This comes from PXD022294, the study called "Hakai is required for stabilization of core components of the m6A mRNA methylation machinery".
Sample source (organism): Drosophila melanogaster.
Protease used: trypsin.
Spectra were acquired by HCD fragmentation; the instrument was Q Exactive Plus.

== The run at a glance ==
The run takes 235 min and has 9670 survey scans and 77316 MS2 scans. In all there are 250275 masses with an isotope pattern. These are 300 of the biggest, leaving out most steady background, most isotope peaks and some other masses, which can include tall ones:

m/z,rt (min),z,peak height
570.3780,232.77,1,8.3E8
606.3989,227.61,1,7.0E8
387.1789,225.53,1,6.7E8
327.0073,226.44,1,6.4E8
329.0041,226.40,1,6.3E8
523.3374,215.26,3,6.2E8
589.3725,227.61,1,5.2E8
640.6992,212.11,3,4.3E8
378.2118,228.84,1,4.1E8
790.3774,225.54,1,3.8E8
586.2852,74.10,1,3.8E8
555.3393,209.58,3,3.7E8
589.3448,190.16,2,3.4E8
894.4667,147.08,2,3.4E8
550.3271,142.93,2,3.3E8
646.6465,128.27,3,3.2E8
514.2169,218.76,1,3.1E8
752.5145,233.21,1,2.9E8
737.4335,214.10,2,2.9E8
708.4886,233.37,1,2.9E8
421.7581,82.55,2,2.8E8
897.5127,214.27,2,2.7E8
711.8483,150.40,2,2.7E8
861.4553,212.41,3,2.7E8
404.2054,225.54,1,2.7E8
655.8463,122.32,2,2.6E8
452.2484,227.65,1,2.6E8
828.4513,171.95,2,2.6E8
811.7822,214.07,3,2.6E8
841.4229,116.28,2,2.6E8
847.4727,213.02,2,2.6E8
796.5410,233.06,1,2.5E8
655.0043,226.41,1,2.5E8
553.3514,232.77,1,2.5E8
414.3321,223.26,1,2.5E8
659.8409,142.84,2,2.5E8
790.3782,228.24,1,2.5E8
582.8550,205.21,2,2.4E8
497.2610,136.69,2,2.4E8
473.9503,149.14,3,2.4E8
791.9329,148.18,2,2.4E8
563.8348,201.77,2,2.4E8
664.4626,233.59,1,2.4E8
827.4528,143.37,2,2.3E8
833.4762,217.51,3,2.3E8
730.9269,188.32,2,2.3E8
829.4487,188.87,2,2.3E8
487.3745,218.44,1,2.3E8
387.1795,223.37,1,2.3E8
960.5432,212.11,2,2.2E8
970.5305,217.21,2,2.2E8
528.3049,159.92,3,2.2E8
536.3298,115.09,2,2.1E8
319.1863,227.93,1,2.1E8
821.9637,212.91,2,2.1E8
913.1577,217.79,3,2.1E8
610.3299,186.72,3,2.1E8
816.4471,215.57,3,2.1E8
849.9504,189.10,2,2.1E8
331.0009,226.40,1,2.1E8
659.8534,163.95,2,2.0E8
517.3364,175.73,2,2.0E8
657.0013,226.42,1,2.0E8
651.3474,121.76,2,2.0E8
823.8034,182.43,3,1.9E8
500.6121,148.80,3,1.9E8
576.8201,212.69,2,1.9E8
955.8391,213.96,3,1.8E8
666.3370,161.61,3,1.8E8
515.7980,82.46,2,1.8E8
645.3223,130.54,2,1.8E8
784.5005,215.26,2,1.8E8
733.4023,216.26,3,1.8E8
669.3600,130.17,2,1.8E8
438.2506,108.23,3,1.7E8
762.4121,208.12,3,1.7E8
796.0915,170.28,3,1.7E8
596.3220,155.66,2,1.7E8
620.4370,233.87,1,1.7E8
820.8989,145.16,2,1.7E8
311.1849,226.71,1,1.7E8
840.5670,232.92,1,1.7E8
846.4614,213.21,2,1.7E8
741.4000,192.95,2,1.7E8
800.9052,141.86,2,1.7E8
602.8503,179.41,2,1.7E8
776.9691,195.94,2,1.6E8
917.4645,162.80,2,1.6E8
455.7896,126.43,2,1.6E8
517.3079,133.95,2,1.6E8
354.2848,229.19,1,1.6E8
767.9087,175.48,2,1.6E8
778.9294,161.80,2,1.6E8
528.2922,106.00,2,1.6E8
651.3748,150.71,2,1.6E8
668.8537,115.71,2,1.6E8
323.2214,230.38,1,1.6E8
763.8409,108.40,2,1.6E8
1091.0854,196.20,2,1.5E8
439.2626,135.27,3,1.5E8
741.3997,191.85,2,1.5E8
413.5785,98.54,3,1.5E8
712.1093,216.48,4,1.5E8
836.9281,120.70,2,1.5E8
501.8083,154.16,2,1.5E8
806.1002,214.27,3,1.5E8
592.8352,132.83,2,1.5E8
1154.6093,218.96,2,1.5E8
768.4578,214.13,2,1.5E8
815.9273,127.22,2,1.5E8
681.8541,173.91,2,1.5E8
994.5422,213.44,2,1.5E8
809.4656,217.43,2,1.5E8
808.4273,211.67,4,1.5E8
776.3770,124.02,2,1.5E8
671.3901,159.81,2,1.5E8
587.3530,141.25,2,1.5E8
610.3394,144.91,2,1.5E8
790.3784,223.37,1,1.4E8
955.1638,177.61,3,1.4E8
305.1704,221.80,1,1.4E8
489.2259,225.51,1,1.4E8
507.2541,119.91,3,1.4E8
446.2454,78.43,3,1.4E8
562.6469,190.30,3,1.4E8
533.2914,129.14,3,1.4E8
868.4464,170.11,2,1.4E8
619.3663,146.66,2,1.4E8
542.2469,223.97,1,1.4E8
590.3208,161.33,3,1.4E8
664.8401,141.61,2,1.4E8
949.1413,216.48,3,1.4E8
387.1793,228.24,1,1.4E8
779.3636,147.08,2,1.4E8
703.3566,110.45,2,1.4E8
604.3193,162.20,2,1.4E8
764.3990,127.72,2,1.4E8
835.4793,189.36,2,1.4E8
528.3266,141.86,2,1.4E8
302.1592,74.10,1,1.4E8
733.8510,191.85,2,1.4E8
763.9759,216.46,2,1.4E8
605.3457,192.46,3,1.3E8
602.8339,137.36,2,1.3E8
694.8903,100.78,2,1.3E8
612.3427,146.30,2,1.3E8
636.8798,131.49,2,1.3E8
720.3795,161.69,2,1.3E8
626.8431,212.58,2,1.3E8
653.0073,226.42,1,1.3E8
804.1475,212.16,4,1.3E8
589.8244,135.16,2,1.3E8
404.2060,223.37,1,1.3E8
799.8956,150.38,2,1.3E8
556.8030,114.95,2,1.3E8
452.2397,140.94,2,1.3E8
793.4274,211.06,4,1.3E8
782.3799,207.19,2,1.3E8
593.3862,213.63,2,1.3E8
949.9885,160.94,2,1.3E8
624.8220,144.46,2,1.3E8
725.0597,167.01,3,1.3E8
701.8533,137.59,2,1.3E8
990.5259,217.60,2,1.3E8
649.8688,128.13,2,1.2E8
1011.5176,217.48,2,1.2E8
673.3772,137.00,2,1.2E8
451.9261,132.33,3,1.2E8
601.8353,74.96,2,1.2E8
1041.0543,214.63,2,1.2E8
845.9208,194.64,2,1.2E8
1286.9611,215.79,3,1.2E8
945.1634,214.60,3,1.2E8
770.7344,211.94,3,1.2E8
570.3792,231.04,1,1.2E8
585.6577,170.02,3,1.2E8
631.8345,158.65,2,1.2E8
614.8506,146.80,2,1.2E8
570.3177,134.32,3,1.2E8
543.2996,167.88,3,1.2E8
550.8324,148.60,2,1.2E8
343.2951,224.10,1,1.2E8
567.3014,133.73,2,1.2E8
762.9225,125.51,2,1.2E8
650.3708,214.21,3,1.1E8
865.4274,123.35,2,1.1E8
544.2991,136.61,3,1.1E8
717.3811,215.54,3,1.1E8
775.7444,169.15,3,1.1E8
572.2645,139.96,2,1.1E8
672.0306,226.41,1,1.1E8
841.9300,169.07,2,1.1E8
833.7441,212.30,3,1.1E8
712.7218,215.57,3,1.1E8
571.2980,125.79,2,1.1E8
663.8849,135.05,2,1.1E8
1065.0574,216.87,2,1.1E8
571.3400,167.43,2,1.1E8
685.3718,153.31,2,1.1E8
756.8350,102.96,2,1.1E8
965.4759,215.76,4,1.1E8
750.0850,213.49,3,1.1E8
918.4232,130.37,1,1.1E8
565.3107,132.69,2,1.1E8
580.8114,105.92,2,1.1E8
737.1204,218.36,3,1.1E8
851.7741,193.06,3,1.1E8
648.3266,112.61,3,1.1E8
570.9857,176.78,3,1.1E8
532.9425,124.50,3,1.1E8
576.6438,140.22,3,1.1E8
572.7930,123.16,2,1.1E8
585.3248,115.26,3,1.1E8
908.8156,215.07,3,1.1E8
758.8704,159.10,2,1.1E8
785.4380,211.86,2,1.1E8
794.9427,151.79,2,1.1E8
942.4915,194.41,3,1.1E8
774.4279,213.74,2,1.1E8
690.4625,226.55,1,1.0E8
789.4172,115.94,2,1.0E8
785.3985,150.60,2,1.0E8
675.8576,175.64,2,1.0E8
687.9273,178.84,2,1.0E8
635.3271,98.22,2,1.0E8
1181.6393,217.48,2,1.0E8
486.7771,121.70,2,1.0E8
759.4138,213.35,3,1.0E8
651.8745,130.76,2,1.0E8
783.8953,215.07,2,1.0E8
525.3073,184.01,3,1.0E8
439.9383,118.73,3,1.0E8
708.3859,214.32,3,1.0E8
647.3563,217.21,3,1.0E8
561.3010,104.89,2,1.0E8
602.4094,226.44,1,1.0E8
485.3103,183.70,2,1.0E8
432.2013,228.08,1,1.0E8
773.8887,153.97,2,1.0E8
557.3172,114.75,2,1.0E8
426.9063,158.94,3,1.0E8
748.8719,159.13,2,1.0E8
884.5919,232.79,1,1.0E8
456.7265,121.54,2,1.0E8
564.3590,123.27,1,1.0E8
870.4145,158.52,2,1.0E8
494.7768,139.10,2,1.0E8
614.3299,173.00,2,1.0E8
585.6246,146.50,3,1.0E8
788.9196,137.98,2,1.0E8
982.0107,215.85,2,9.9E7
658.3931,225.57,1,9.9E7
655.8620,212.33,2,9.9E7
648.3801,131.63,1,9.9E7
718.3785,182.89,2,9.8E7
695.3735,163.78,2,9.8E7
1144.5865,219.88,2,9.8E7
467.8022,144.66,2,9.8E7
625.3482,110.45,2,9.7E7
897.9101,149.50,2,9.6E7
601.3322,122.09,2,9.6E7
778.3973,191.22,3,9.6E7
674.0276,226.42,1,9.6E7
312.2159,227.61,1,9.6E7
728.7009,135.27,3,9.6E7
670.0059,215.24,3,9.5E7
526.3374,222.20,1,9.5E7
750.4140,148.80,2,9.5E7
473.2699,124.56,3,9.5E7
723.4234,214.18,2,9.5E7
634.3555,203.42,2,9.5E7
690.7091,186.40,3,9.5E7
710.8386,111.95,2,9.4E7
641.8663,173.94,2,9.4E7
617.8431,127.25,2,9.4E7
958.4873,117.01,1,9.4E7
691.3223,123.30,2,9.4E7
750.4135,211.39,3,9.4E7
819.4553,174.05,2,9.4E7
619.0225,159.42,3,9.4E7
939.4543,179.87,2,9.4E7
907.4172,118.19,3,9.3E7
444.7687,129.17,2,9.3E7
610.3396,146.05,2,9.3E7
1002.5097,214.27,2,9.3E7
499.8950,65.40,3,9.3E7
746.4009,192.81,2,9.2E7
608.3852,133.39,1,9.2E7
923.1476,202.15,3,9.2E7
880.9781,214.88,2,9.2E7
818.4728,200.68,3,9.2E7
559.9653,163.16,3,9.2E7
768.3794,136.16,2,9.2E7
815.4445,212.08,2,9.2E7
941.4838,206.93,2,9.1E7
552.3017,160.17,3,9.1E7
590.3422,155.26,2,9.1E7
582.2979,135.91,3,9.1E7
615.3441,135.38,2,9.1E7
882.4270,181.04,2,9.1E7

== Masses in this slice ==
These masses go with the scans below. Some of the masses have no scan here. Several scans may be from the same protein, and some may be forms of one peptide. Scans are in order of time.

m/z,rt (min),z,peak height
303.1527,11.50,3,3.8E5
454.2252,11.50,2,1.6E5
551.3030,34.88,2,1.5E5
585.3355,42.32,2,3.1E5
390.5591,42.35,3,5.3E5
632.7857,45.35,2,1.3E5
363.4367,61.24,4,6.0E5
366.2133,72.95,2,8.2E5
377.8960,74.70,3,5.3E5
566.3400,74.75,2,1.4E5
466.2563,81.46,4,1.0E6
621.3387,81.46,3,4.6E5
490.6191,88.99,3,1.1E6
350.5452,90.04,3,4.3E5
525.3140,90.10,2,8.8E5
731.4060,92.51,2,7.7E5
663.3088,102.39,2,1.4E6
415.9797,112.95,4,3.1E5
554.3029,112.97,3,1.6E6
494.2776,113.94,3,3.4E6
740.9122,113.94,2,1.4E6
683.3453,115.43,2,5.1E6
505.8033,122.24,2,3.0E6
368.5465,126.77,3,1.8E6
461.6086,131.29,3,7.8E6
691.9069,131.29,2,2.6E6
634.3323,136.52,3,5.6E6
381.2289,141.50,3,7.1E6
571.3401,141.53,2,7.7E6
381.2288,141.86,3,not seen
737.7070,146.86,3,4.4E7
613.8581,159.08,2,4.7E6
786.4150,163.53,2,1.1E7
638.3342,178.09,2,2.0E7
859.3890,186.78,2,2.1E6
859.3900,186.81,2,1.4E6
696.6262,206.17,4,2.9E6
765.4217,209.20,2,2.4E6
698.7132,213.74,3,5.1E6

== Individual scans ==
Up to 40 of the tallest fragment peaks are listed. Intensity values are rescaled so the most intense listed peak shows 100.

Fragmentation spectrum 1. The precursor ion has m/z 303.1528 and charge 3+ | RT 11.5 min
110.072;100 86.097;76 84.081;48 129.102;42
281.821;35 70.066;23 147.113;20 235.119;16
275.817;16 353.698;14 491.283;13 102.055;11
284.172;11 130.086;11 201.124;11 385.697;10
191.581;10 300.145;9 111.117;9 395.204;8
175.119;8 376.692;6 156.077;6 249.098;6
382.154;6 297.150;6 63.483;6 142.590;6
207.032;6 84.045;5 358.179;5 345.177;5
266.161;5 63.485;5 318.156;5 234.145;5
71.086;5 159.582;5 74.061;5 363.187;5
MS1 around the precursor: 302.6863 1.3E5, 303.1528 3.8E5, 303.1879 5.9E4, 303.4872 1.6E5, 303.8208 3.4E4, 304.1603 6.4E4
Ranked matches:
1. HPM(ox)LEHK	confident
From: GH17801p (Dmel\CG17660, Q9VQ34)
Peak identities:
110.072  imm H
86.097  imm L/I
84.081  imm K-NH3
129.102  y1-H2O
281.821  prec-CH4SO 3+
70.066  imm P
147.113  y1
235.119  b2
353.698  y6-CH4SO 2+
102.055  imm E
284.172  y2
130.086  y1-NH3
385.697  y6 2+
191.581  b3 2+
395.204  y3-H2O
376.692  y6-H2O 2+
382.154  b3
297.150  prec-H2O 3+
142.590  y2 2+
84.045  imm E-H2O
358.179  internal PM(ox)L
266.161  y2-H2O
318.156  b3-CH4SO
74.061  y1 2+

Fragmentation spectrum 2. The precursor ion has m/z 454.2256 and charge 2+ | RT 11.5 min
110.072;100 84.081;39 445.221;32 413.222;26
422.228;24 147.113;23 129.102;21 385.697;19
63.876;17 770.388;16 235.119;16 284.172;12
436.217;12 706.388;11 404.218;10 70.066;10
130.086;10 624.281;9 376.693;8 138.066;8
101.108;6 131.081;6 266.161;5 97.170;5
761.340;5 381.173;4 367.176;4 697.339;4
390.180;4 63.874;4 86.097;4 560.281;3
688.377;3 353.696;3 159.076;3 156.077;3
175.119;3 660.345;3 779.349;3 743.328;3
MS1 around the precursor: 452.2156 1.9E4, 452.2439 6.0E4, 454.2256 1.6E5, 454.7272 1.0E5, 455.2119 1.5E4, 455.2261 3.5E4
The same neutral mass as scan 1, at another charge and at about the same time. The peaks in common include that scan's b2, y1, y2 and y6 2+.
Ranked matches:
1. HPM(ox)LEHK	confident
From: GH17801p (Dmel\CG17660, Q9VQ34)
Peak identities:
110.072  imm H
84.081  imm K-NH3
445.221  prec-H2O 2+
422.228  prec-CH4SO 2+
147.113  y1
129.102  y1-H2O
385.697  y6 2+
770.388  y6
235.119  b2
284.172  y2
706.388  y6-CH4SO
70.066  imm P
130.086  y1-NH3
624.281  b5
376.693  y6-H2O 2+
101.108  imm K
266.161  y2-H2O
761.340  b6
381.173  b6 2+
697.339  b6-CH4SO
86.097  imm L/I
560.281  b5-CH4SO
353.696  y6-CH4SO 2+
743.328  b6-H2O

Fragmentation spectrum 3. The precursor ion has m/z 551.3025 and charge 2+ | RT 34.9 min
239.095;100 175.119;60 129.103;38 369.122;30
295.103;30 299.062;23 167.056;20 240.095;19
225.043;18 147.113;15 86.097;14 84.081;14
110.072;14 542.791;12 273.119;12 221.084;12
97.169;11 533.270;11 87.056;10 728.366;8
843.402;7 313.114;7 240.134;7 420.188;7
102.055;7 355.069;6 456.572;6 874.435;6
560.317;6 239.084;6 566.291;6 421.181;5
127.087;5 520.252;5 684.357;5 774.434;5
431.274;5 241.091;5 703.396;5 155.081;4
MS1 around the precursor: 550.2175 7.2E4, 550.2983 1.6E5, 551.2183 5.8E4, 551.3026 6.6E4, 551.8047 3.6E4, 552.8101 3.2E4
Ranked matches: not identified

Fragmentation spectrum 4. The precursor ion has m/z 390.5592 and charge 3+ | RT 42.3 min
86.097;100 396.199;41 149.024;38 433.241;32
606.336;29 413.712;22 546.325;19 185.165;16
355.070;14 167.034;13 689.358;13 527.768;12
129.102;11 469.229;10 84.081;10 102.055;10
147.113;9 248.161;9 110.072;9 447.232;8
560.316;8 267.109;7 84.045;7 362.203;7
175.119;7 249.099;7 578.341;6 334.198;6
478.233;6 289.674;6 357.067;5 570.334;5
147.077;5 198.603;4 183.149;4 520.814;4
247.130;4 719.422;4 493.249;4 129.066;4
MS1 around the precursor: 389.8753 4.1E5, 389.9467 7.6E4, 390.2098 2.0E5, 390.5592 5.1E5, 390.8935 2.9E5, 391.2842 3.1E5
Ranked matches:
1. EQRPLLANTK	confident
From: GH17801p (Dmel\CG17660, Q9VQ34)
Peak identities:
86.097  imm L/I
396.199  b3-H2O
433.241  y4
606.336  b5-H2O
546.325  y5
129.102  y1-H2O
84.081  imm K-NH3
102.055  a1
147.113  y1
248.161  y2
84.045  imm E-H2O
362.203  y3
198.603  b3-H2O 2+
520.814  y9 2+
247.130  b4-H2O 2+
719.422  b6-H2O
493.249  b4-H2O

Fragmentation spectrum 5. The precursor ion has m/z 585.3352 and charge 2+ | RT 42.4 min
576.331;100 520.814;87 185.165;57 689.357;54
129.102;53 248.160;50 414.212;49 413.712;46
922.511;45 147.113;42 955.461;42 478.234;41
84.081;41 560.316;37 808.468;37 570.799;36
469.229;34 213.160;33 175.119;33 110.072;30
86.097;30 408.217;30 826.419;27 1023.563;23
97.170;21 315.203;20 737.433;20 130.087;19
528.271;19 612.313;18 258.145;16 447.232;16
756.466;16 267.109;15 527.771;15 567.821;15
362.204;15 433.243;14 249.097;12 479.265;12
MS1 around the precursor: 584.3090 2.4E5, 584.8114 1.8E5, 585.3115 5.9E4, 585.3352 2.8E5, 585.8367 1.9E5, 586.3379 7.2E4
The same neutral mass as scan 4, in a different charge state and at about the same time. The peaks in common include scan 4's y1, y2, y3, y4 and y9 2+.
Ranked matches:
1. EQRPLLANTK	confident
From: GH17801p (Dmel\CG17660, Q9VQ34)
Peak identities:
576.331  prec-H2O 2+
520.814  y9 2+
129.102  y1-H2O
248.160  y2
414.212  b3
922.511  b8
147.113  y1
84.081  imm K-NH3
808.468  b7
86.097  imm L/I
1023.563  b9
737.433  b6
130.087  y1-NH3
756.466  y7
362.204  y3
433.243  y4
Likely co-fragmented peptide: LVEHELSNAR [z=2] - y1 175.119, b2 213.160, y4 447.232, b4 479.265, y5 560.316, y6 689.357, y7 826.419, y8 955.461

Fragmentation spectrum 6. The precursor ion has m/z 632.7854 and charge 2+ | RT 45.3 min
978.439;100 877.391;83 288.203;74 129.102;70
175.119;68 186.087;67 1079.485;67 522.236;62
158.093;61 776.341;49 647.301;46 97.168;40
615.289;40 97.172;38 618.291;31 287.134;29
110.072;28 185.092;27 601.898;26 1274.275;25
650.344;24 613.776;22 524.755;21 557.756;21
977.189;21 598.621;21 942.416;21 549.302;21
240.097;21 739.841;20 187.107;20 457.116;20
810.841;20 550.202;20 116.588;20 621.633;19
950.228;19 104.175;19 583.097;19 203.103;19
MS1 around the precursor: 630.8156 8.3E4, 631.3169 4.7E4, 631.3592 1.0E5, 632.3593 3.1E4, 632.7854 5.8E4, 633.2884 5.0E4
Ranked matches:
1. NATTTEEDDLR	confident
From: GH17801p (Dmel\CG17660, Q9VQ34)
Peak identities:
978.439  y8
877.391  y7
288.203  y2
175.119  y1
186.087  b2
1079.485  y9
158.093  a2
776.341  y6
647.301  y5
287.134  b3
185.092  internal TT-H2O
203.103  internal TT

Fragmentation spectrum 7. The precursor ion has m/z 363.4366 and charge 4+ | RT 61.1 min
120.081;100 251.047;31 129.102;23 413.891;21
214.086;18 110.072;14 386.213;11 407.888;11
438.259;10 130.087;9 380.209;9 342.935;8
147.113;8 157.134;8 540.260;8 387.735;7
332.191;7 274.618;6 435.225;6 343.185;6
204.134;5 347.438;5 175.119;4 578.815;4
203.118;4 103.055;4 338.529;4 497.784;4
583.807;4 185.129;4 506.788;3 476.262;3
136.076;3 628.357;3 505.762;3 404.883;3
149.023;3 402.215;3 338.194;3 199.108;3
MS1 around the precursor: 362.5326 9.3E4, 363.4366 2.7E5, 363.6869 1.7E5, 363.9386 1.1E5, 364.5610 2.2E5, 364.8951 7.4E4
Ranked matches:
1. FM(ox)GSHTGFRPIGK	confident
From: Exostosin-3 (botv, Q9XZ08)
Peak identities:
120.081  imm F
129.102  y1-H2O
110.072  imm H
386.213  y11 3+
438.259  y8 2+
130.087  y1-NH3
147.113  y1
387.735  y7 2+
435.225  y12 3+
204.134  y2
347.438  prec-CH4SO 4+
578.815  y11 2+
497.784  y9-H2O 2+
506.788  y9 2+
338.194  y9 3+

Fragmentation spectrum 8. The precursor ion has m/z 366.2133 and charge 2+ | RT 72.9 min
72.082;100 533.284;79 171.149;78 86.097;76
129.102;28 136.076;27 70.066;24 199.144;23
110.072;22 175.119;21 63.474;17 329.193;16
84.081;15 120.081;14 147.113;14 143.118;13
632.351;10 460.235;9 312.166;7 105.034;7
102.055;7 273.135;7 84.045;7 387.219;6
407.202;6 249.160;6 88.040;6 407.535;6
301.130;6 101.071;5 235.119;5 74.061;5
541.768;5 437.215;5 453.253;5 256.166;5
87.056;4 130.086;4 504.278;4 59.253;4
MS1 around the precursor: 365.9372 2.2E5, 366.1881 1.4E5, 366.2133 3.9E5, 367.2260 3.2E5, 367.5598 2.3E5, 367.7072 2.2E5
Ranked matches:
1. VVGFPGR	confident
From: Exostosin-3 (botv, Q9XZ08)
Peak identities:
72.082  imm V
533.284  y5
171.149  a2
70.066  imm P
199.144  b2
175.119  y1
329.193  y3
120.081  imm F
632.351  y6
312.166  y3-NH3
256.166  b3

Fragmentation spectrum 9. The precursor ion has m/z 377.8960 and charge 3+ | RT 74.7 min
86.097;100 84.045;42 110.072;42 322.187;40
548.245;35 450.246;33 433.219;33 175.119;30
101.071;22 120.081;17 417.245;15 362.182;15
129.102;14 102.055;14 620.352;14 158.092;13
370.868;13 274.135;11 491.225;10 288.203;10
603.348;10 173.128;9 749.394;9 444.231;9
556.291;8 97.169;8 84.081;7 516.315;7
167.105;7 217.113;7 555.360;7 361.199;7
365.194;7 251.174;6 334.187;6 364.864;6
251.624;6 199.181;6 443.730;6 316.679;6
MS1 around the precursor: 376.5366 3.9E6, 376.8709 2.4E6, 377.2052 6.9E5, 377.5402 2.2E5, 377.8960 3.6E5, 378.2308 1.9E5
Ranked matches:
1. IKSTVSVELR	probable
From: Exostosin-3 (botv, Q9XZ08)
Peak identities:
86.097  imm L/I
84.045  imm E-H2O
175.119  y1
417.245  y3
102.055  imm E
158.092  y1-NH3
288.203  y2
603.348  y5
84.081  imm K-NH3
516.315  y4

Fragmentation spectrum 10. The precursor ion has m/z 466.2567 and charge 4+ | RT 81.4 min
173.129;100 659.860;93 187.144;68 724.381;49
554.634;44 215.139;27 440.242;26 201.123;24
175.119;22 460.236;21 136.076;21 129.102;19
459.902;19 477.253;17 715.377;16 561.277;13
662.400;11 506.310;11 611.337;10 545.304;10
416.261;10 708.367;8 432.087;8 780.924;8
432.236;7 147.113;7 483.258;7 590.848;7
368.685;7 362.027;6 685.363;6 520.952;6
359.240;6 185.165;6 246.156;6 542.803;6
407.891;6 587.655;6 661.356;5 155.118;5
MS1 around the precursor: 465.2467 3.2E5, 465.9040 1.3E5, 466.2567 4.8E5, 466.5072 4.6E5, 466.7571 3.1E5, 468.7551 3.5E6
Ranked matches:
1. TVTIEPHRHEGVFIAR	confident
From: rRNA 2'-O-methyltransferase fibrillarin (Fib, Q9W1V3)
Peak identities:
173.129  a2
659.860  y11 2+
187.144  internal TI-CO
724.381  y12 2+
554.634  y14 3+
215.139  internal TI
440.242  y11 3+
201.123  b2
175.119  y1
715.377  y12-H2O 2+
662.400  y6
506.310  y4
611.337  y10 2+
780.924  y13 2+
483.258  y12 3+
520.952  y13 3+
359.240  y3
246.156  y2
542.803  y9 2+
407.891  y10 3+
587.655  y15 3+
Likely co-fragmented peptide: GTRLEQYEQIR [z=3] - y3 416.261, y4 545.304, b6 685.363, y5 708.367

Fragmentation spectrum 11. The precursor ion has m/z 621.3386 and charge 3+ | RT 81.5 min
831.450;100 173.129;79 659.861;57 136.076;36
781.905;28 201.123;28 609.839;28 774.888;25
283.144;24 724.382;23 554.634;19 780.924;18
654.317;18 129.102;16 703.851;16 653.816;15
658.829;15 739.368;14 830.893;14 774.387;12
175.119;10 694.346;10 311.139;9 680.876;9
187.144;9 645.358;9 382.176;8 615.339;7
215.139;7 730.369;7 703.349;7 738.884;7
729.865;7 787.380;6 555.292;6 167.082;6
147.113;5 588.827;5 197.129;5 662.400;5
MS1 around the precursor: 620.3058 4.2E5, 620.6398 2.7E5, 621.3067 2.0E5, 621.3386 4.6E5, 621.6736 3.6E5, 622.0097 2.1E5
The same neutral mass as scan 10, at another charge and at about the same time. Recurring here: scan 10's b2, y1, y6, y11 2+, y12 2+, y13 2+ and y14 3+.
Ranked matches:
1. TVTIEPHRHEGVFIAR	probable
From: rRNA 2'-O-methyltransferase fibrillarin (Fib, Q9W1V3)
Peak identities:
831.450  y14 2+
173.129  a2
659.861  y11 2+
201.123  b2
724.382  y12 2+
554.634  y14 3+
780.924  y13 2+
175.119  y1
187.144  internal TI-CO
615.339  prec-H2O 3+
215.139  internal TI
197.129  internal TI-H2O
662.400  y6

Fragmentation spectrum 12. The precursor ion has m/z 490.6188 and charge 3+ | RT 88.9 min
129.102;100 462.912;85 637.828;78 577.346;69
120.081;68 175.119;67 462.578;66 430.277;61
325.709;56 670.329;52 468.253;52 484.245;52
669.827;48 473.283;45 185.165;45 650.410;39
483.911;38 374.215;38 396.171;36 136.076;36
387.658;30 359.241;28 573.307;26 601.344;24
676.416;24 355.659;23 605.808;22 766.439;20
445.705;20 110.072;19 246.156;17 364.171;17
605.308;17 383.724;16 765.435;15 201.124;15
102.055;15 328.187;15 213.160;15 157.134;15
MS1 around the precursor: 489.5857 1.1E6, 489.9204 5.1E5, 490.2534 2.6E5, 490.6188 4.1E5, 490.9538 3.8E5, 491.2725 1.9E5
Ranked matches:
1. LKISVEQAQVAQR	probable
From: Exostosin-3 (botv, Q9XZ08)
Peak identities:
175.119  y1
473.283  y4
374.215  y3
601.344  y5
102.055  imm E
Likely co-fragmented peptide: KEDRM(ox)DVFALAR [z=3] - y2 246.156, y3 359.241, y4 430.277, y5 577.346, y6 676.416

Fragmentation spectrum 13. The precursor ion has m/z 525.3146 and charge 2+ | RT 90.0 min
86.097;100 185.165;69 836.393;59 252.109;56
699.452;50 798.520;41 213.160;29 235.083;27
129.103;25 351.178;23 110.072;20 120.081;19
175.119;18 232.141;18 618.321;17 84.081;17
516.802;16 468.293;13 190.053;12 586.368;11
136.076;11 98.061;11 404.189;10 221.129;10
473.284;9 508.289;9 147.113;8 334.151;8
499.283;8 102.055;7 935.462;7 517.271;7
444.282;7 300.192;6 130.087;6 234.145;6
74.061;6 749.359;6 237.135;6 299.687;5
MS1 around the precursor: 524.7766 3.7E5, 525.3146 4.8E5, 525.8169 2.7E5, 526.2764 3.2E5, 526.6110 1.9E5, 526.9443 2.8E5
Ranked matches:
1. NHVLLNLAR	confident
From: Exostosin-3 (botv, Q9XZ08)
Peak identities:
86.097  imm L/I
252.109  b2
699.452  y6
798.520  y7
235.083  b2-NH3
351.178  b3
110.072  imm H
175.119  y1
516.802  prec-NH3 2+
468.293  y8 2+
586.368  y5
473.284  y4
334.151  b3-NH3
237.135  internal HV
Likely co-fragmented peptide: IVSMTIGDGR [z=2] - b2 213.160, y2 232.141, b3 300.192, y4 404.189, y5 517.271, y6 618.321, y7 749.359, y8 836.393, y9 935.462

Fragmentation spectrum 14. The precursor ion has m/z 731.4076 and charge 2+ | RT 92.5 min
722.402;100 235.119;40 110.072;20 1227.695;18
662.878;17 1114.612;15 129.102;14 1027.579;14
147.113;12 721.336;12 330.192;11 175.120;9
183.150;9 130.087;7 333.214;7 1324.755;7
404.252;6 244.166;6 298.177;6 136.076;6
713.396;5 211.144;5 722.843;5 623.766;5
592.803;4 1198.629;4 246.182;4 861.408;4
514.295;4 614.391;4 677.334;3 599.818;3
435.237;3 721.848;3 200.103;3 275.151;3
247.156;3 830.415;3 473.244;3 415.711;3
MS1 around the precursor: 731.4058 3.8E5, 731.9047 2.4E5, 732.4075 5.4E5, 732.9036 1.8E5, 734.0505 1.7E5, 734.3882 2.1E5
Ranked matches:
1. HPLSPTTNPIASVK	confident
From: GH17801p (Dmel\CG17660, Q9VQ34)
Peak identities:
722.402  prec-H2O 2+
235.119  b2
110.072  imm H
1227.695  y12
662.878  y13 2+
1114.612  y11
129.102  y1-H2O
1027.579  y10
147.113  y1
330.192  b3-H2O
183.150  internal PL-CO
130.087  y1-NH3
333.214  y3
1324.755  y13
404.252  y4
298.177  internal PLS
211.144  internal PL
1198.629  b12-H2O
246.182  y2
514.295  y10 2+
614.391  y6
599.818  b12-H2O 2+
435.237  b4
830.415  b8-H2O
473.244  b9 2+
415.711  b8-H2O 2+

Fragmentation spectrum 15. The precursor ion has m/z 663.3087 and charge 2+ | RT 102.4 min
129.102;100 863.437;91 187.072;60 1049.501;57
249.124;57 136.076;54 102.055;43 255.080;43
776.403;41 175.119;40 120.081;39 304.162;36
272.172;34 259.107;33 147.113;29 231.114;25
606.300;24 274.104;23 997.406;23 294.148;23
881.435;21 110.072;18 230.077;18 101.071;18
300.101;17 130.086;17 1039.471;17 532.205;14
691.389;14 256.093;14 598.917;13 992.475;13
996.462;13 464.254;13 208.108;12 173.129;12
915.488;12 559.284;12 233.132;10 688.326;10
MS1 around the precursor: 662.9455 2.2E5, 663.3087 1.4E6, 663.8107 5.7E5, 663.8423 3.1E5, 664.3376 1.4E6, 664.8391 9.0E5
Ranked matches:
1. EFGESLGGNYPR	confident
From: Exostosin-3 (botv, Q9XZ08)
Peak identities:
863.437  y8
187.072  internal GE
1049.501  y10
249.124  a2
136.076  imm Y
102.055  a1
776.403  y7
175.119  y1
120.081  imm F
272.172  y2
259.107  b2-H2O
606.300  y5
274.104  internal GES
532.205  b5-H2O
256.093  internal GES-H2O
992.475  y9

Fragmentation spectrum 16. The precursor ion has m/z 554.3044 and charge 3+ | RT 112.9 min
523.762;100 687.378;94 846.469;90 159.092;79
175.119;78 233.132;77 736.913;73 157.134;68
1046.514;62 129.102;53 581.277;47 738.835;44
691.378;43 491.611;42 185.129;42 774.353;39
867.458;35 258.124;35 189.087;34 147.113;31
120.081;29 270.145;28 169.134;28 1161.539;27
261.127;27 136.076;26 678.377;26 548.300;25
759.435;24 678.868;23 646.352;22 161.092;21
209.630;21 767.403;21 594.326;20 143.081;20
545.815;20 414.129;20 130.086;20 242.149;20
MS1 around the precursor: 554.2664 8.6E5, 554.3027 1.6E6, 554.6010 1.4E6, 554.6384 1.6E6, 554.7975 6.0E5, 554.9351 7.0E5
Ranked matches:
1. STVSVELRELESRR	probable
From: Exostosin-3 (botv, Q9XZ08)
Peak identities:
687.378  y11 2+
175.119  y1
736.913  y12 2+
491.611  y12 3+
189.087  b2
270.145  b3-H2O
678.377  y11-H2O 2+
548.300  prec-H2O 3+
678.868  y11-NH3 2+
161.092  a2
209.630  y3 2+
594.326  y9 2+

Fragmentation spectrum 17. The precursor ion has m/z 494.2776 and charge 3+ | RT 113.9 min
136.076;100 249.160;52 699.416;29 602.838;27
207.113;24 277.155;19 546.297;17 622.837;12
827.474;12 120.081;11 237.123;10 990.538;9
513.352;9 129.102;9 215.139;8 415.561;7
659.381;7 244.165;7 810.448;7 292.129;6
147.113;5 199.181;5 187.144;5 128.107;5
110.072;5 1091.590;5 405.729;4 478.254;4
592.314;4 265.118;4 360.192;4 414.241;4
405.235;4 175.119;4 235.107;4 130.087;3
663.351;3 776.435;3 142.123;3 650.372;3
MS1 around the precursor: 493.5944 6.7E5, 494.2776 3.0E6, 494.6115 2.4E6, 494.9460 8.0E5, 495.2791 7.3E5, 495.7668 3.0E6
Ranked matches:
1. YLLTYQGELRPK	confident
From: Exostosin-3 (botv, Q9XZ08)
Peak identities:
136.076  imm Y
249.160  a2
699.416  y6
602.838  y10 2+
277.155  b2
546.297  y9 2+
827.474  y7
237.123  internal TY-CO
990.538  y8
513.352  y4
129.102  y1-H2O
215.139  internal LT
659.381  y11 2+
244.165  y2
810.448  y7-NH3
292.129  internal YQ
147.113  y1
187.144  internal LT-CO
1091.590  y9
405.729  y7-NH3 2+
265.118  internal TY
414.241  y7 2+
405.235  y7-H2O 2+
130.087  y1-NH3
650.372  y11-H2O 2+

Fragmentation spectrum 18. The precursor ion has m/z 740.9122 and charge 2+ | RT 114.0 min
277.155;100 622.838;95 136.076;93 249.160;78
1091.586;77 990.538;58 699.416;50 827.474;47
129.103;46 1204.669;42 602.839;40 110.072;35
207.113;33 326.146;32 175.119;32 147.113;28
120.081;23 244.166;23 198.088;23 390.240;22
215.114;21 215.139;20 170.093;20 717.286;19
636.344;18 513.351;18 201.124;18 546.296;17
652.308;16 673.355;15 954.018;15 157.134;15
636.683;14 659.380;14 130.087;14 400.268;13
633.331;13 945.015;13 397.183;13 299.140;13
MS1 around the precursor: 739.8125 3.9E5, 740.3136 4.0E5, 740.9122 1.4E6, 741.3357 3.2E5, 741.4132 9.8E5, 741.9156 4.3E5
The same neutral mass as scan 17, in a different charge state and at about the same time. Recurring here: that scan's y4, y6, y7, y8, y9, y9 2+, y10 2+ and y11 2+.
Ranked matches:
1. YLLTYQGELRPK	confident
From: Exostosin-3 (botv, Q9XZ08)
Peak identities:
277.155  b2
136.076  imm Y
249.160  a2
1091.586  y9
990.538  y8
699.416  y6
827.474  y7
129.103  y1-H2O
1204.669  y10
602.839  y10 2+
147.113  y1
244.166  y2
390.240  b3
215.139  internal LT
636.344  b5-H2O
513.351  y4
546.296  y9 2+
659.380  y11 2+
130.087  y1-NH3
400.268  y3

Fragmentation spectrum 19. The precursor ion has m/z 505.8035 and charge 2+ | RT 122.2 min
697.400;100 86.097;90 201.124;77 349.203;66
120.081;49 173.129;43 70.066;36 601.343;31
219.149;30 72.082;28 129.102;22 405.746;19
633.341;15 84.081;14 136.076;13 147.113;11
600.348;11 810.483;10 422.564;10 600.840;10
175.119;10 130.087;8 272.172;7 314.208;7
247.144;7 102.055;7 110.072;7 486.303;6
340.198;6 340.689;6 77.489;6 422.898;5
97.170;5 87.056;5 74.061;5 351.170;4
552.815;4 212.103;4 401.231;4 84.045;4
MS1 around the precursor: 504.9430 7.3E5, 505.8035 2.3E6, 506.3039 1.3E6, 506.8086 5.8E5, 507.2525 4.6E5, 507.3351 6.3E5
Ranked matches:
1. SLLPNTLPR	confident
From: Exostosin-3 (botv, Q9XZ08)
Peak identities:
697.400  y6
86.097  imm L/I
201.124  b2
349.203  y6 2+
173.129  a2
70.066  imm P
405.746  y7 2+
600.348  y5
810.483  y7
175.119  y1
272.172  y2
314.208  b3
486.303  y4
340.198  y6-H2O 2+
340.689  y6-NH3 2+
87.056  imm N
74.061  imm T
212.103  internal PN

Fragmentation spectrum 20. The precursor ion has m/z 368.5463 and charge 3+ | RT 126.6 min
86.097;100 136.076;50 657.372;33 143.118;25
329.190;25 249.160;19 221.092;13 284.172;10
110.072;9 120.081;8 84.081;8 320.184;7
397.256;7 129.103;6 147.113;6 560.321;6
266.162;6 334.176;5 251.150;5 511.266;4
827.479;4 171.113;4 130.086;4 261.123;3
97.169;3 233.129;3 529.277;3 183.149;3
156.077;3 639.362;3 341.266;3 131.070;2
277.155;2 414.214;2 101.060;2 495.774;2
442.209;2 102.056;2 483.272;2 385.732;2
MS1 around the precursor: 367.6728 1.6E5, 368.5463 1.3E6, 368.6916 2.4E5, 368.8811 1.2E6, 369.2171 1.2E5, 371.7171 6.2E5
Ranked matches:
1. LYGLPYLHK	confident
From: Exostosin-3 (botv, Q9XZ08)
Peak identities:
86.097  imm L/I
136.076  imm Y
657.372  y5
143.118  internal GL-CO
329.190  y5 2+
249.160  a2
221.092  internal YG
284.172  y2
110.072  imm H
84.081  imm K-NH3
397.256  y3
129.103  y1-H2O
147.113  y1
560.321  y4
266.162  y2-H2O
334.176  b3
251.150  internal LH
511.266  internal PYLH
827.479  y7
171.113  internal GL
130.086  y1-NH3
261.123  internal PY
233.129  internal PY-CO
277.155  b2
414.214  internal YLH
495.774  y8 2+
385.732  y6 2+

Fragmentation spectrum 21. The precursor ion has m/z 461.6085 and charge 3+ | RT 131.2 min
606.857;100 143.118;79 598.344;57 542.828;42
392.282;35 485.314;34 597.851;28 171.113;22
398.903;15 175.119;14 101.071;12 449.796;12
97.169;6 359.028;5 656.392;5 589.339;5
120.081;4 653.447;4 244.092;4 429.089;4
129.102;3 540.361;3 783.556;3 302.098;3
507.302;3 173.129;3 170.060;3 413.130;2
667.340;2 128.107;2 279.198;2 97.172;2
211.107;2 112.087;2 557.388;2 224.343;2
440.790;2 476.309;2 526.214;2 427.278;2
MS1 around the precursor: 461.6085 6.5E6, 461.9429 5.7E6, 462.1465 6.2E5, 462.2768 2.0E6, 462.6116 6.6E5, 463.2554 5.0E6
Ranked matches:
1. AVQDADLLLLRR	confident
From: Exostosin-3 (botv, Q9XZ08)
Peak identities:
606.857  y10 2+
143.118  a2
598.344  y10-NH3 2+
542.828  y9 2+
392.282  y6 2+
485.314  y8 2+
597.851  y10-H2O 2+
171.113  b2
175.119  y1
101.071  imm Q
449.796  y7 2+
656.392  y11 2+
653.447  y5-NH3
244.092  internal QD
540.361  y4-NH3
783.556  y6
302.098  internal DAD
279.198  y4 2+
112.087  imm R-NH3
557.388  y4
440.790  y7-H2O 2+
476.309  y8-H2O 2+
427.278  y3-NH3

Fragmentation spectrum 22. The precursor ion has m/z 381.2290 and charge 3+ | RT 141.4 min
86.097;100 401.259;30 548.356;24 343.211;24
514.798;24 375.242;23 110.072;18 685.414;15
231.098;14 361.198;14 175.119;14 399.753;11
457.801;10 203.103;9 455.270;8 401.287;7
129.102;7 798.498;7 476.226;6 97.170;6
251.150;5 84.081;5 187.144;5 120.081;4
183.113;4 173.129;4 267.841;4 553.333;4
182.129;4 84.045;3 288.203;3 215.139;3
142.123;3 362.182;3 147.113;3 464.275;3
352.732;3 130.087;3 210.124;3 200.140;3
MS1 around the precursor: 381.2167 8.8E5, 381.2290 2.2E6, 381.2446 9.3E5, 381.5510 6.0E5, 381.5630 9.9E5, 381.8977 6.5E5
Ranked matches:
1. ITELHFLLR	confident
From: Exostosin-3 (botv, Q9XZ08)
Peak identities:
86.097  imm L/I
548.356  y4
343.211  y5 2+
514.798  y8 2+
110.072  imm H
685.414  y5
231.098  internal TE
175.119  y1
399.753  y6 2+
203.103  internal TE-CO
455.270  y7-H2O 2+
401.287  y3
798.498  y6
251.150  internal LH
187.144  a2
120.081  imm F
84.045  imm E-H2O
288.203  y2
215.139  b2
464.275  y7 2+

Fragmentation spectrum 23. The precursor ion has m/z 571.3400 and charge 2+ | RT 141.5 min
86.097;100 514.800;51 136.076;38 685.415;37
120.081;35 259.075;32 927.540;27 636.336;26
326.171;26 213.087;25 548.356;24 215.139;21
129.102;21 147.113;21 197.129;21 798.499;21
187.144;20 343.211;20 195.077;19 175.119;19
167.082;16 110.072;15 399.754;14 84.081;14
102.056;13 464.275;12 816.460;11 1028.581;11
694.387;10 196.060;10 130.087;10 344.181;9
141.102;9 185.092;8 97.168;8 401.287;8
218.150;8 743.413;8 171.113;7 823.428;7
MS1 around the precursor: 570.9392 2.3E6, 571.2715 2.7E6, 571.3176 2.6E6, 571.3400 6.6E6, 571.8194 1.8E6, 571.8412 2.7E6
Same neutral mass as scan 22, in a different charge state and at about the same time. Recurring here: that scan's y3, y4, y5, y5 2+, y6, y6 2+, y7 2+ and y8 2+.
Ranked matches:
1. ITELHFLLR	confident
From: Exostosin-3 (botv, Q9XZ08)
Peak identities:
86.097  imm L/I
514.800  y8 2+
685.415  y5
120.081  imm F
927.540  y7
326.171  b3-H2O
548.356  y4
215.139  b2
197.129  b2-H2O
798.499  y6
187.144  a2
343.211  y5 2+
175.119  y1
110.072  imm H
399.754  y6 2+
102.056  imm E
464.275  y7 2+
1028.581  y8
344.181  b3
401.287  y3

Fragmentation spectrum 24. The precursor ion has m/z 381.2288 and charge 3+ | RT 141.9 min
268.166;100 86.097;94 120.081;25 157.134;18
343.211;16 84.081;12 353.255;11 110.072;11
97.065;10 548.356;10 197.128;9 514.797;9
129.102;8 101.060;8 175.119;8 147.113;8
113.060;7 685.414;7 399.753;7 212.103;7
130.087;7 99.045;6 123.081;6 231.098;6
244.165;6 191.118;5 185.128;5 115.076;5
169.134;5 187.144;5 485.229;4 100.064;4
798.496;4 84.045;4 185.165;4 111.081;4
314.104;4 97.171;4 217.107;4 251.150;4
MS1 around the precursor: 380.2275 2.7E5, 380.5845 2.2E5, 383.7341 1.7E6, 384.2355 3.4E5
Same precursor as scan 22 and at about the same time. Recurring here: scan 22's y1, y4, y5, y5 2+, y6, y6 2+ and y8 2+.
Ranked matches:
1. ITELHFLLR	confident
From: Exostosin-3 (botv, Q9XZ08)
Peak identities:
86.097  imm L/I
120.081  imm F
343.211  y5 2+
110.072  imm H
548.356  y4
197.128  b2-H2O
514.797  y8 2+
175.119  y1
685.414  y5
399.753  y6 2+
231.098  internal TE
187.144  a2
798.496  y6
84.045  imm E-H2O
251.150  internal LH

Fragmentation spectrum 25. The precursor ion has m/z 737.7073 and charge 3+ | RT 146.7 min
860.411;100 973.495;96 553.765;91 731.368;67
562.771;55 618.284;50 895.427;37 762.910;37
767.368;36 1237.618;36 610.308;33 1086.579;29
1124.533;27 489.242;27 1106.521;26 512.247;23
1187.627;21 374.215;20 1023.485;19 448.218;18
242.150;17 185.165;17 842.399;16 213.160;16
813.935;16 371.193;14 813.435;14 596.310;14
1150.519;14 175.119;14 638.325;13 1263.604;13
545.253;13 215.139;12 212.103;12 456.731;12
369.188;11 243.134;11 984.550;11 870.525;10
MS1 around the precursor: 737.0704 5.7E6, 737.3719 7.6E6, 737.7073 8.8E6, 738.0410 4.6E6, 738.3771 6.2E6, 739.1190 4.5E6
Ranked matches: none found

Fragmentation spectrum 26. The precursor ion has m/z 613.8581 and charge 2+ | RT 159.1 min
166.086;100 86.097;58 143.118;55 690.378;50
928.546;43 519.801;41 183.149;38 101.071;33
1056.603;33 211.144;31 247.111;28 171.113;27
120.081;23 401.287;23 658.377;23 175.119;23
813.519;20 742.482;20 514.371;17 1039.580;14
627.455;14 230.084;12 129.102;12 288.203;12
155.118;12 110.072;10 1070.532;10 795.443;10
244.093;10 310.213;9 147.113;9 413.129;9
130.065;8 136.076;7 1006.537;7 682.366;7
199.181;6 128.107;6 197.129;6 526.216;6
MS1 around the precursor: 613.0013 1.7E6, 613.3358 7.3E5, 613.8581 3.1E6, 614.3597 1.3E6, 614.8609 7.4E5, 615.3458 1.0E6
Against scan 21, this peptide measures about 156.10 Da lighter. The peaks in common include that scan's b2 and y1. Shifted by that mass: that scan's y4 to 401.287 (y3 here), y6 to 627.455 (y5 here).
Ranked matches:
1. AVQDADLLLLR	confident
From: Exostosin-3 (botv, Q9XZ08)
Peak identities:
86.097  imm L/I
143.118  a2
928.546  y8
519.801  y9-H2O 2+
101.071  imm Q
1056.603  y9
171.113  b2
401.287  y3
175.119  y1
813.519  y7
742.482  y6
514.371  y4
1039.580  y9-NH3
627.455  y5
288.203  y2
244.093  internal QD

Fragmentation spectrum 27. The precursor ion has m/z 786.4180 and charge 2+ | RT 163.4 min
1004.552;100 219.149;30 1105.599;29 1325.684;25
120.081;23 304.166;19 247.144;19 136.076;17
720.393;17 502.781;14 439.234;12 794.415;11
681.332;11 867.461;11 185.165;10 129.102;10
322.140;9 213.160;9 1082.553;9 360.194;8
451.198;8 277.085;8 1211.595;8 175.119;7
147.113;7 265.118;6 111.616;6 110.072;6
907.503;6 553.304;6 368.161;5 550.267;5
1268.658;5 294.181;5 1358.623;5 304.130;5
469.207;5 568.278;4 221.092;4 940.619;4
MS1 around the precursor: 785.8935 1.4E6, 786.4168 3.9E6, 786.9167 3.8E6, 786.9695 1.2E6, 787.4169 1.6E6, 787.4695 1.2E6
Ranked matches:
1. VFGYTPLLNTQYR	confident
From: Exostosin-3 (botv, Q9XZ08)
Peak identities:
1004.552  y8
219.149  a2
1105.599  y9
1325.684  y11
120.081  imm F
304.166  b3
247.144  b2
136.076  imm Y
502.781  y8 2+
794.415  y6
681.332  y5
322.140  internal GYT
175.119  y1
265.118  internal YT
907.503  y7
553.304  y9 2+
368.161  internal FGY
550.267  b5-H2O
1268.658  y10
304.130  internal GYT-H2O
469.207  internal FGYT
568.278  b5
221.092  internal GY
Likely co-fragmented peptide: IVM(ox)ESQFPSELFK [z=2] - y1 147.113, b2 213.160, y2 294.181, b3 360.194, y6 720.393, y7 867.461, y9 1082.553, y10 1211.595, y11 1358.623

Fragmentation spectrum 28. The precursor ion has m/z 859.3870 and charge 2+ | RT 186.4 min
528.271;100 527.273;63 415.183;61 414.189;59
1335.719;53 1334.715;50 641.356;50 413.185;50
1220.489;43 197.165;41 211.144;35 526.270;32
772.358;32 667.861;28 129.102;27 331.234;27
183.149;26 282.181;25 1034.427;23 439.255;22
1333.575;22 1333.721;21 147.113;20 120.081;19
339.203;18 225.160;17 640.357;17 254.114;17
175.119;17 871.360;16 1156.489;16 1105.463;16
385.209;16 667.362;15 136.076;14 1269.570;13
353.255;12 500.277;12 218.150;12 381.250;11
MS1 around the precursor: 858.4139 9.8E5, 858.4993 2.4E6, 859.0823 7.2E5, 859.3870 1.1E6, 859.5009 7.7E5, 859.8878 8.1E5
Ranked matches:
1. SSPLLDAYEDFSAM(ox)R	confident
From: Exostosin-3 (botv, Q9XZ08)
Peak identities:
1220.489  y10
772.358  y13 2+
1034.427  y8
1333.575  y11
120.081  imm F
254.114  b3-H2O
175.119  y1
871.360  y7
1156.489  y10-CH4SO
1105.463  y9
385.209  b4
136.076  imm Y
1269.570  y11-CH4SO

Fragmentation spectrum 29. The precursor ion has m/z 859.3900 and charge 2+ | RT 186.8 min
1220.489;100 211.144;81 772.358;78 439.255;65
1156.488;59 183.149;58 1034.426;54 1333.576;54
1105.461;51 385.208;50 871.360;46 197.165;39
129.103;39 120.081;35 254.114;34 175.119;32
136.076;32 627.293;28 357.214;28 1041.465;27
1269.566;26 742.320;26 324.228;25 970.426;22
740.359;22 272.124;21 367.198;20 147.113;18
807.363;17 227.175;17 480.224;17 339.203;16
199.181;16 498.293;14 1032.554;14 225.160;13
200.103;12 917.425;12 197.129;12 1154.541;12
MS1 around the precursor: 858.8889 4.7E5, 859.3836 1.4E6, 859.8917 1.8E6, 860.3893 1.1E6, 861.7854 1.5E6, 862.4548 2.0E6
Same precursor as scan 28 and at about the same time. The peaks in common include scan 28's b4, y1, y7, y8, y9, y10, y11 and y13 2+.
Ranked matches:
1. SSPLLDAYEDFSAM(ox)R	confident
From: Exostosin-3 (botv, Q9XZ08)
Peak identities:
1220.489  y10
211.144  internal PL
772.358  y13 2+
439.255  internal PLLD
1156.488  y10-CH4SO
183.149  internal PL-CO
1034.426  y8
1333.576  y11
1105.461  y9
385.208  b4
871.360  y7
120.081  imm F
254.114  b3-H2O
175.119  y1
136.076  imm Y
627.293  y5
357.214  a4
1041.465  y9-CH4SO
742.320  y6
324.228  internal PLL
970.426  y8-CH4SO
740.359  y13-CH4SO 2+
272.124  b3
367.198  b4-H2O
807.363  y14-NH3 2+
227.175  internal LL
480.224  y4
199.181  internal LL-CO
498.293  b5

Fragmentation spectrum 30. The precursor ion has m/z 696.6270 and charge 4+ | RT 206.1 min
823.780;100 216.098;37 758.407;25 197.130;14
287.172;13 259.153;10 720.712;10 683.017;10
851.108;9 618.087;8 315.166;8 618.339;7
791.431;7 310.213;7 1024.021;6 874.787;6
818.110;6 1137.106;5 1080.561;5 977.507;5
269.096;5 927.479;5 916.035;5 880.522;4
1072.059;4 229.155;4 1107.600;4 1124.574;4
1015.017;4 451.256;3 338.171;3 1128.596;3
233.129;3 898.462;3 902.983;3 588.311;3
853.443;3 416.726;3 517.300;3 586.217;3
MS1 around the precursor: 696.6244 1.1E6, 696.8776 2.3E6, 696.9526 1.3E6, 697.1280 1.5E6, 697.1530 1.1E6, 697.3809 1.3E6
Ranked matches:
1. SGAVPVILGADELRLPYAETVDWRR	probable
From: Exostosin-3 (botv, Q9XZ08)
Peak identities:
823.780  y21 3+
216.098  b3
758.407  y19 3+
197.130  internal VP
287.172  a4
259.153  y3 2+
720.712  y18 3+
683.017  y17 3+
315.166  b4
791.431  y20 3+
310.213  internal PVI
1024.021  y17 2+
1137.106  y19 2+
1080.561  y18 2+
1072.059  y18-NH3 2+
1015.017  y17-H2O 2+
1128.596  y19-NH3 2+
416.726  y6 2+
517.300  y3

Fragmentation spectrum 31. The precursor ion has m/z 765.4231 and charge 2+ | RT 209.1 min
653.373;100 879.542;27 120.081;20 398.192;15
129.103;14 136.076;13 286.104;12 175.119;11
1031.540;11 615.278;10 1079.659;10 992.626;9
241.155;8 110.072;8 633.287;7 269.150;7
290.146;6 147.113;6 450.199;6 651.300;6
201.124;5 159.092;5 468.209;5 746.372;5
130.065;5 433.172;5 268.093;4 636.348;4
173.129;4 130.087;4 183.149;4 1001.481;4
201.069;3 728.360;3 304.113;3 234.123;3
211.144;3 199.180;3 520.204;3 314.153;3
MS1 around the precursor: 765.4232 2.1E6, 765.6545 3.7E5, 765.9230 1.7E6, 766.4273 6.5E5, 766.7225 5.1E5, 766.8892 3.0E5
Ranked matches:
1. DSTFSLILPPLNGR	probable
From: Exostosin-3 (botv, Q9XZ08)
Peak identities:
653.373  y6
879.542  y8
120.081  imm F
286.104  b3-H2O
175.119  y1
1079.659  y10
992.626  y9
633.287  b6-H2O
651.300  b6
201.124  internal SL
746.372  b7-H2O
433.172  b4-H2O
636.348  y6-NH3
173.129  internal SL-CO
183.149  internal LP-CO
304.113  b3
211.144  internal LP
520.204  b5-H2O

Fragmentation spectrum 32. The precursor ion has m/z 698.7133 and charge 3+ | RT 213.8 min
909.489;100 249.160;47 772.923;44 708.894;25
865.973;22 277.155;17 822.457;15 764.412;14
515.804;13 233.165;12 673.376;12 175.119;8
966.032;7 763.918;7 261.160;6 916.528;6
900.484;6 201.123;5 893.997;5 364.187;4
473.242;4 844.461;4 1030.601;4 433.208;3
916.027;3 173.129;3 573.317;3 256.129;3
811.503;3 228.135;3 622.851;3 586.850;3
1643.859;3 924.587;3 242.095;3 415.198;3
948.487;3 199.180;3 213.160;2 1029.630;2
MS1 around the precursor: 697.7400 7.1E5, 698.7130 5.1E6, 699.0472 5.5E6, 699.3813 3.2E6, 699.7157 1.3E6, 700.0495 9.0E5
Ranked matches:
1. YLSSVQATVDTVIASLRDR	confident
From: Exostosin-3 (botv, Q9XZ08)
Peak identities:
909.489  y17 2+
249.160  a2
772.923  y14 2+
708.894  y13 2+
865.973  y16 2+
277.155  b2
822.457  y15 2+
764.412  y14-NH3 2+
515.804  y9 2+
673.376  y12 2+
175.119  y1
966.032  y18 2+
763.918  y14-H2O 2+
900.484  y17-H2O 2+
201.123  internal LS
893.997  b17-H2O 2+
364.187  b3
1030.601  y9
433.208  b4-H2O
173.129  internal LS-CO
573.317  y10 2+
228.135  internal VQ
622.851  y11 2+
213.160  internal VI

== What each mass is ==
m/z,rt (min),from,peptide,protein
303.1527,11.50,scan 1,HPM(ox)LEHK,GH17801p (Q9VQ34)
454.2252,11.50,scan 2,HPM(ox)LEHK,GH17801p (Q9VQ34)
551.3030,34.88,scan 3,unassigned,-
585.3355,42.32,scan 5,EQRPLLANTK,GH17801p (Q9VQ34)
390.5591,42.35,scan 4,EQRPLLANTK,GH17801p (Q9VQ34)
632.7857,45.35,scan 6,NATTTEEDDLR,GH17801p (Q9VQ34)
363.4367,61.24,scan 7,FM(ox)GSHTGFRPIGK,botv
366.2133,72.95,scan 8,VVGFPGR,botv
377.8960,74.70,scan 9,IKSTVSVELR,botv
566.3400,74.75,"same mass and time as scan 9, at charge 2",IKSTVSVELR,botv
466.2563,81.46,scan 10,TVTIEPHRHEGVFIAR,Fib
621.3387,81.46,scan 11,TVTIEPHRHEGVFIAR,Fib
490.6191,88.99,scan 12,LKISVEQAQVAQR,botv
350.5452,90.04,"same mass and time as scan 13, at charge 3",NHVLLNLAR,botv
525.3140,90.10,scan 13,NHVLLNLAR,botv
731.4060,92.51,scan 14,HPLSPTTNPIASVK,GH17801p (Q9VQ34)
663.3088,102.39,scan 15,EFGESLGGNYPR,botv
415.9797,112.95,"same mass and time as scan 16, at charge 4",STVSVELRELESRR,botv
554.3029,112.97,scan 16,STVSVELRELESRR,botv
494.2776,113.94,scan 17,YLLTYQGELRPK,botv
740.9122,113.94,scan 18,YLLTYQGELRPK,botv
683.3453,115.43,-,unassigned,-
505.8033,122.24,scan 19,SLLPNTLPR,botv
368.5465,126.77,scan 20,LYGLPYLHK,botv
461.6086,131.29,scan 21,AVQDADLLLLRR,botv
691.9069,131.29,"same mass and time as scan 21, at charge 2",AVQDADLLLLRR,botv
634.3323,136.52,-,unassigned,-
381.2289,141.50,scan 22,ITELHFLLR,botv
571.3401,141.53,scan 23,ITELHFLLR,botv
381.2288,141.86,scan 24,ITELHFLLR,botv
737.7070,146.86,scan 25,unassigned,-
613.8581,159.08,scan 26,AVQDADLLLLR,botv
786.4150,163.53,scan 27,VFGYTPLLNTQYR,botv
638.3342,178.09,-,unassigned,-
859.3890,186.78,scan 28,SSPLLDAYEDFSAM(ox)R,botv
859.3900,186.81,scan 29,SSPLLDAYEDFSAM(ox)R,botv
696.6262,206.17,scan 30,SGAVPVILGADELRLPYAETVDWRR,botv
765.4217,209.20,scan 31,DSTFSLILPPLNGR,botv
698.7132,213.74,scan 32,YLSSVQATVDTVIASLRDR,botv

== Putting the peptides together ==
- Scans 1, 2, 4, 5, 6 and 14: 4 peptides of GH17801p (Dmel\CG17660, Q9VQ34). These scans cover residues 43-52, 140-160 and 491-501 of its 536 residues.
- Scans 7, 8, 9, 12, 13, 15, 16, 17, 18, 19, 20, 21, 22, 23, 24, 26, 27, 28, 29, 30, 31 and 32: 18 peptides of Exostosin-3 (botv, Q9XZ08). These scans cover residues 89-103, 117-132, 163-175, 190-198, 332-340, 404-415, 478-491, 507-531, 541-561, 570-588, 680-692, 700-711, 734-742, 819-825 and 939-951 of its 972 residues.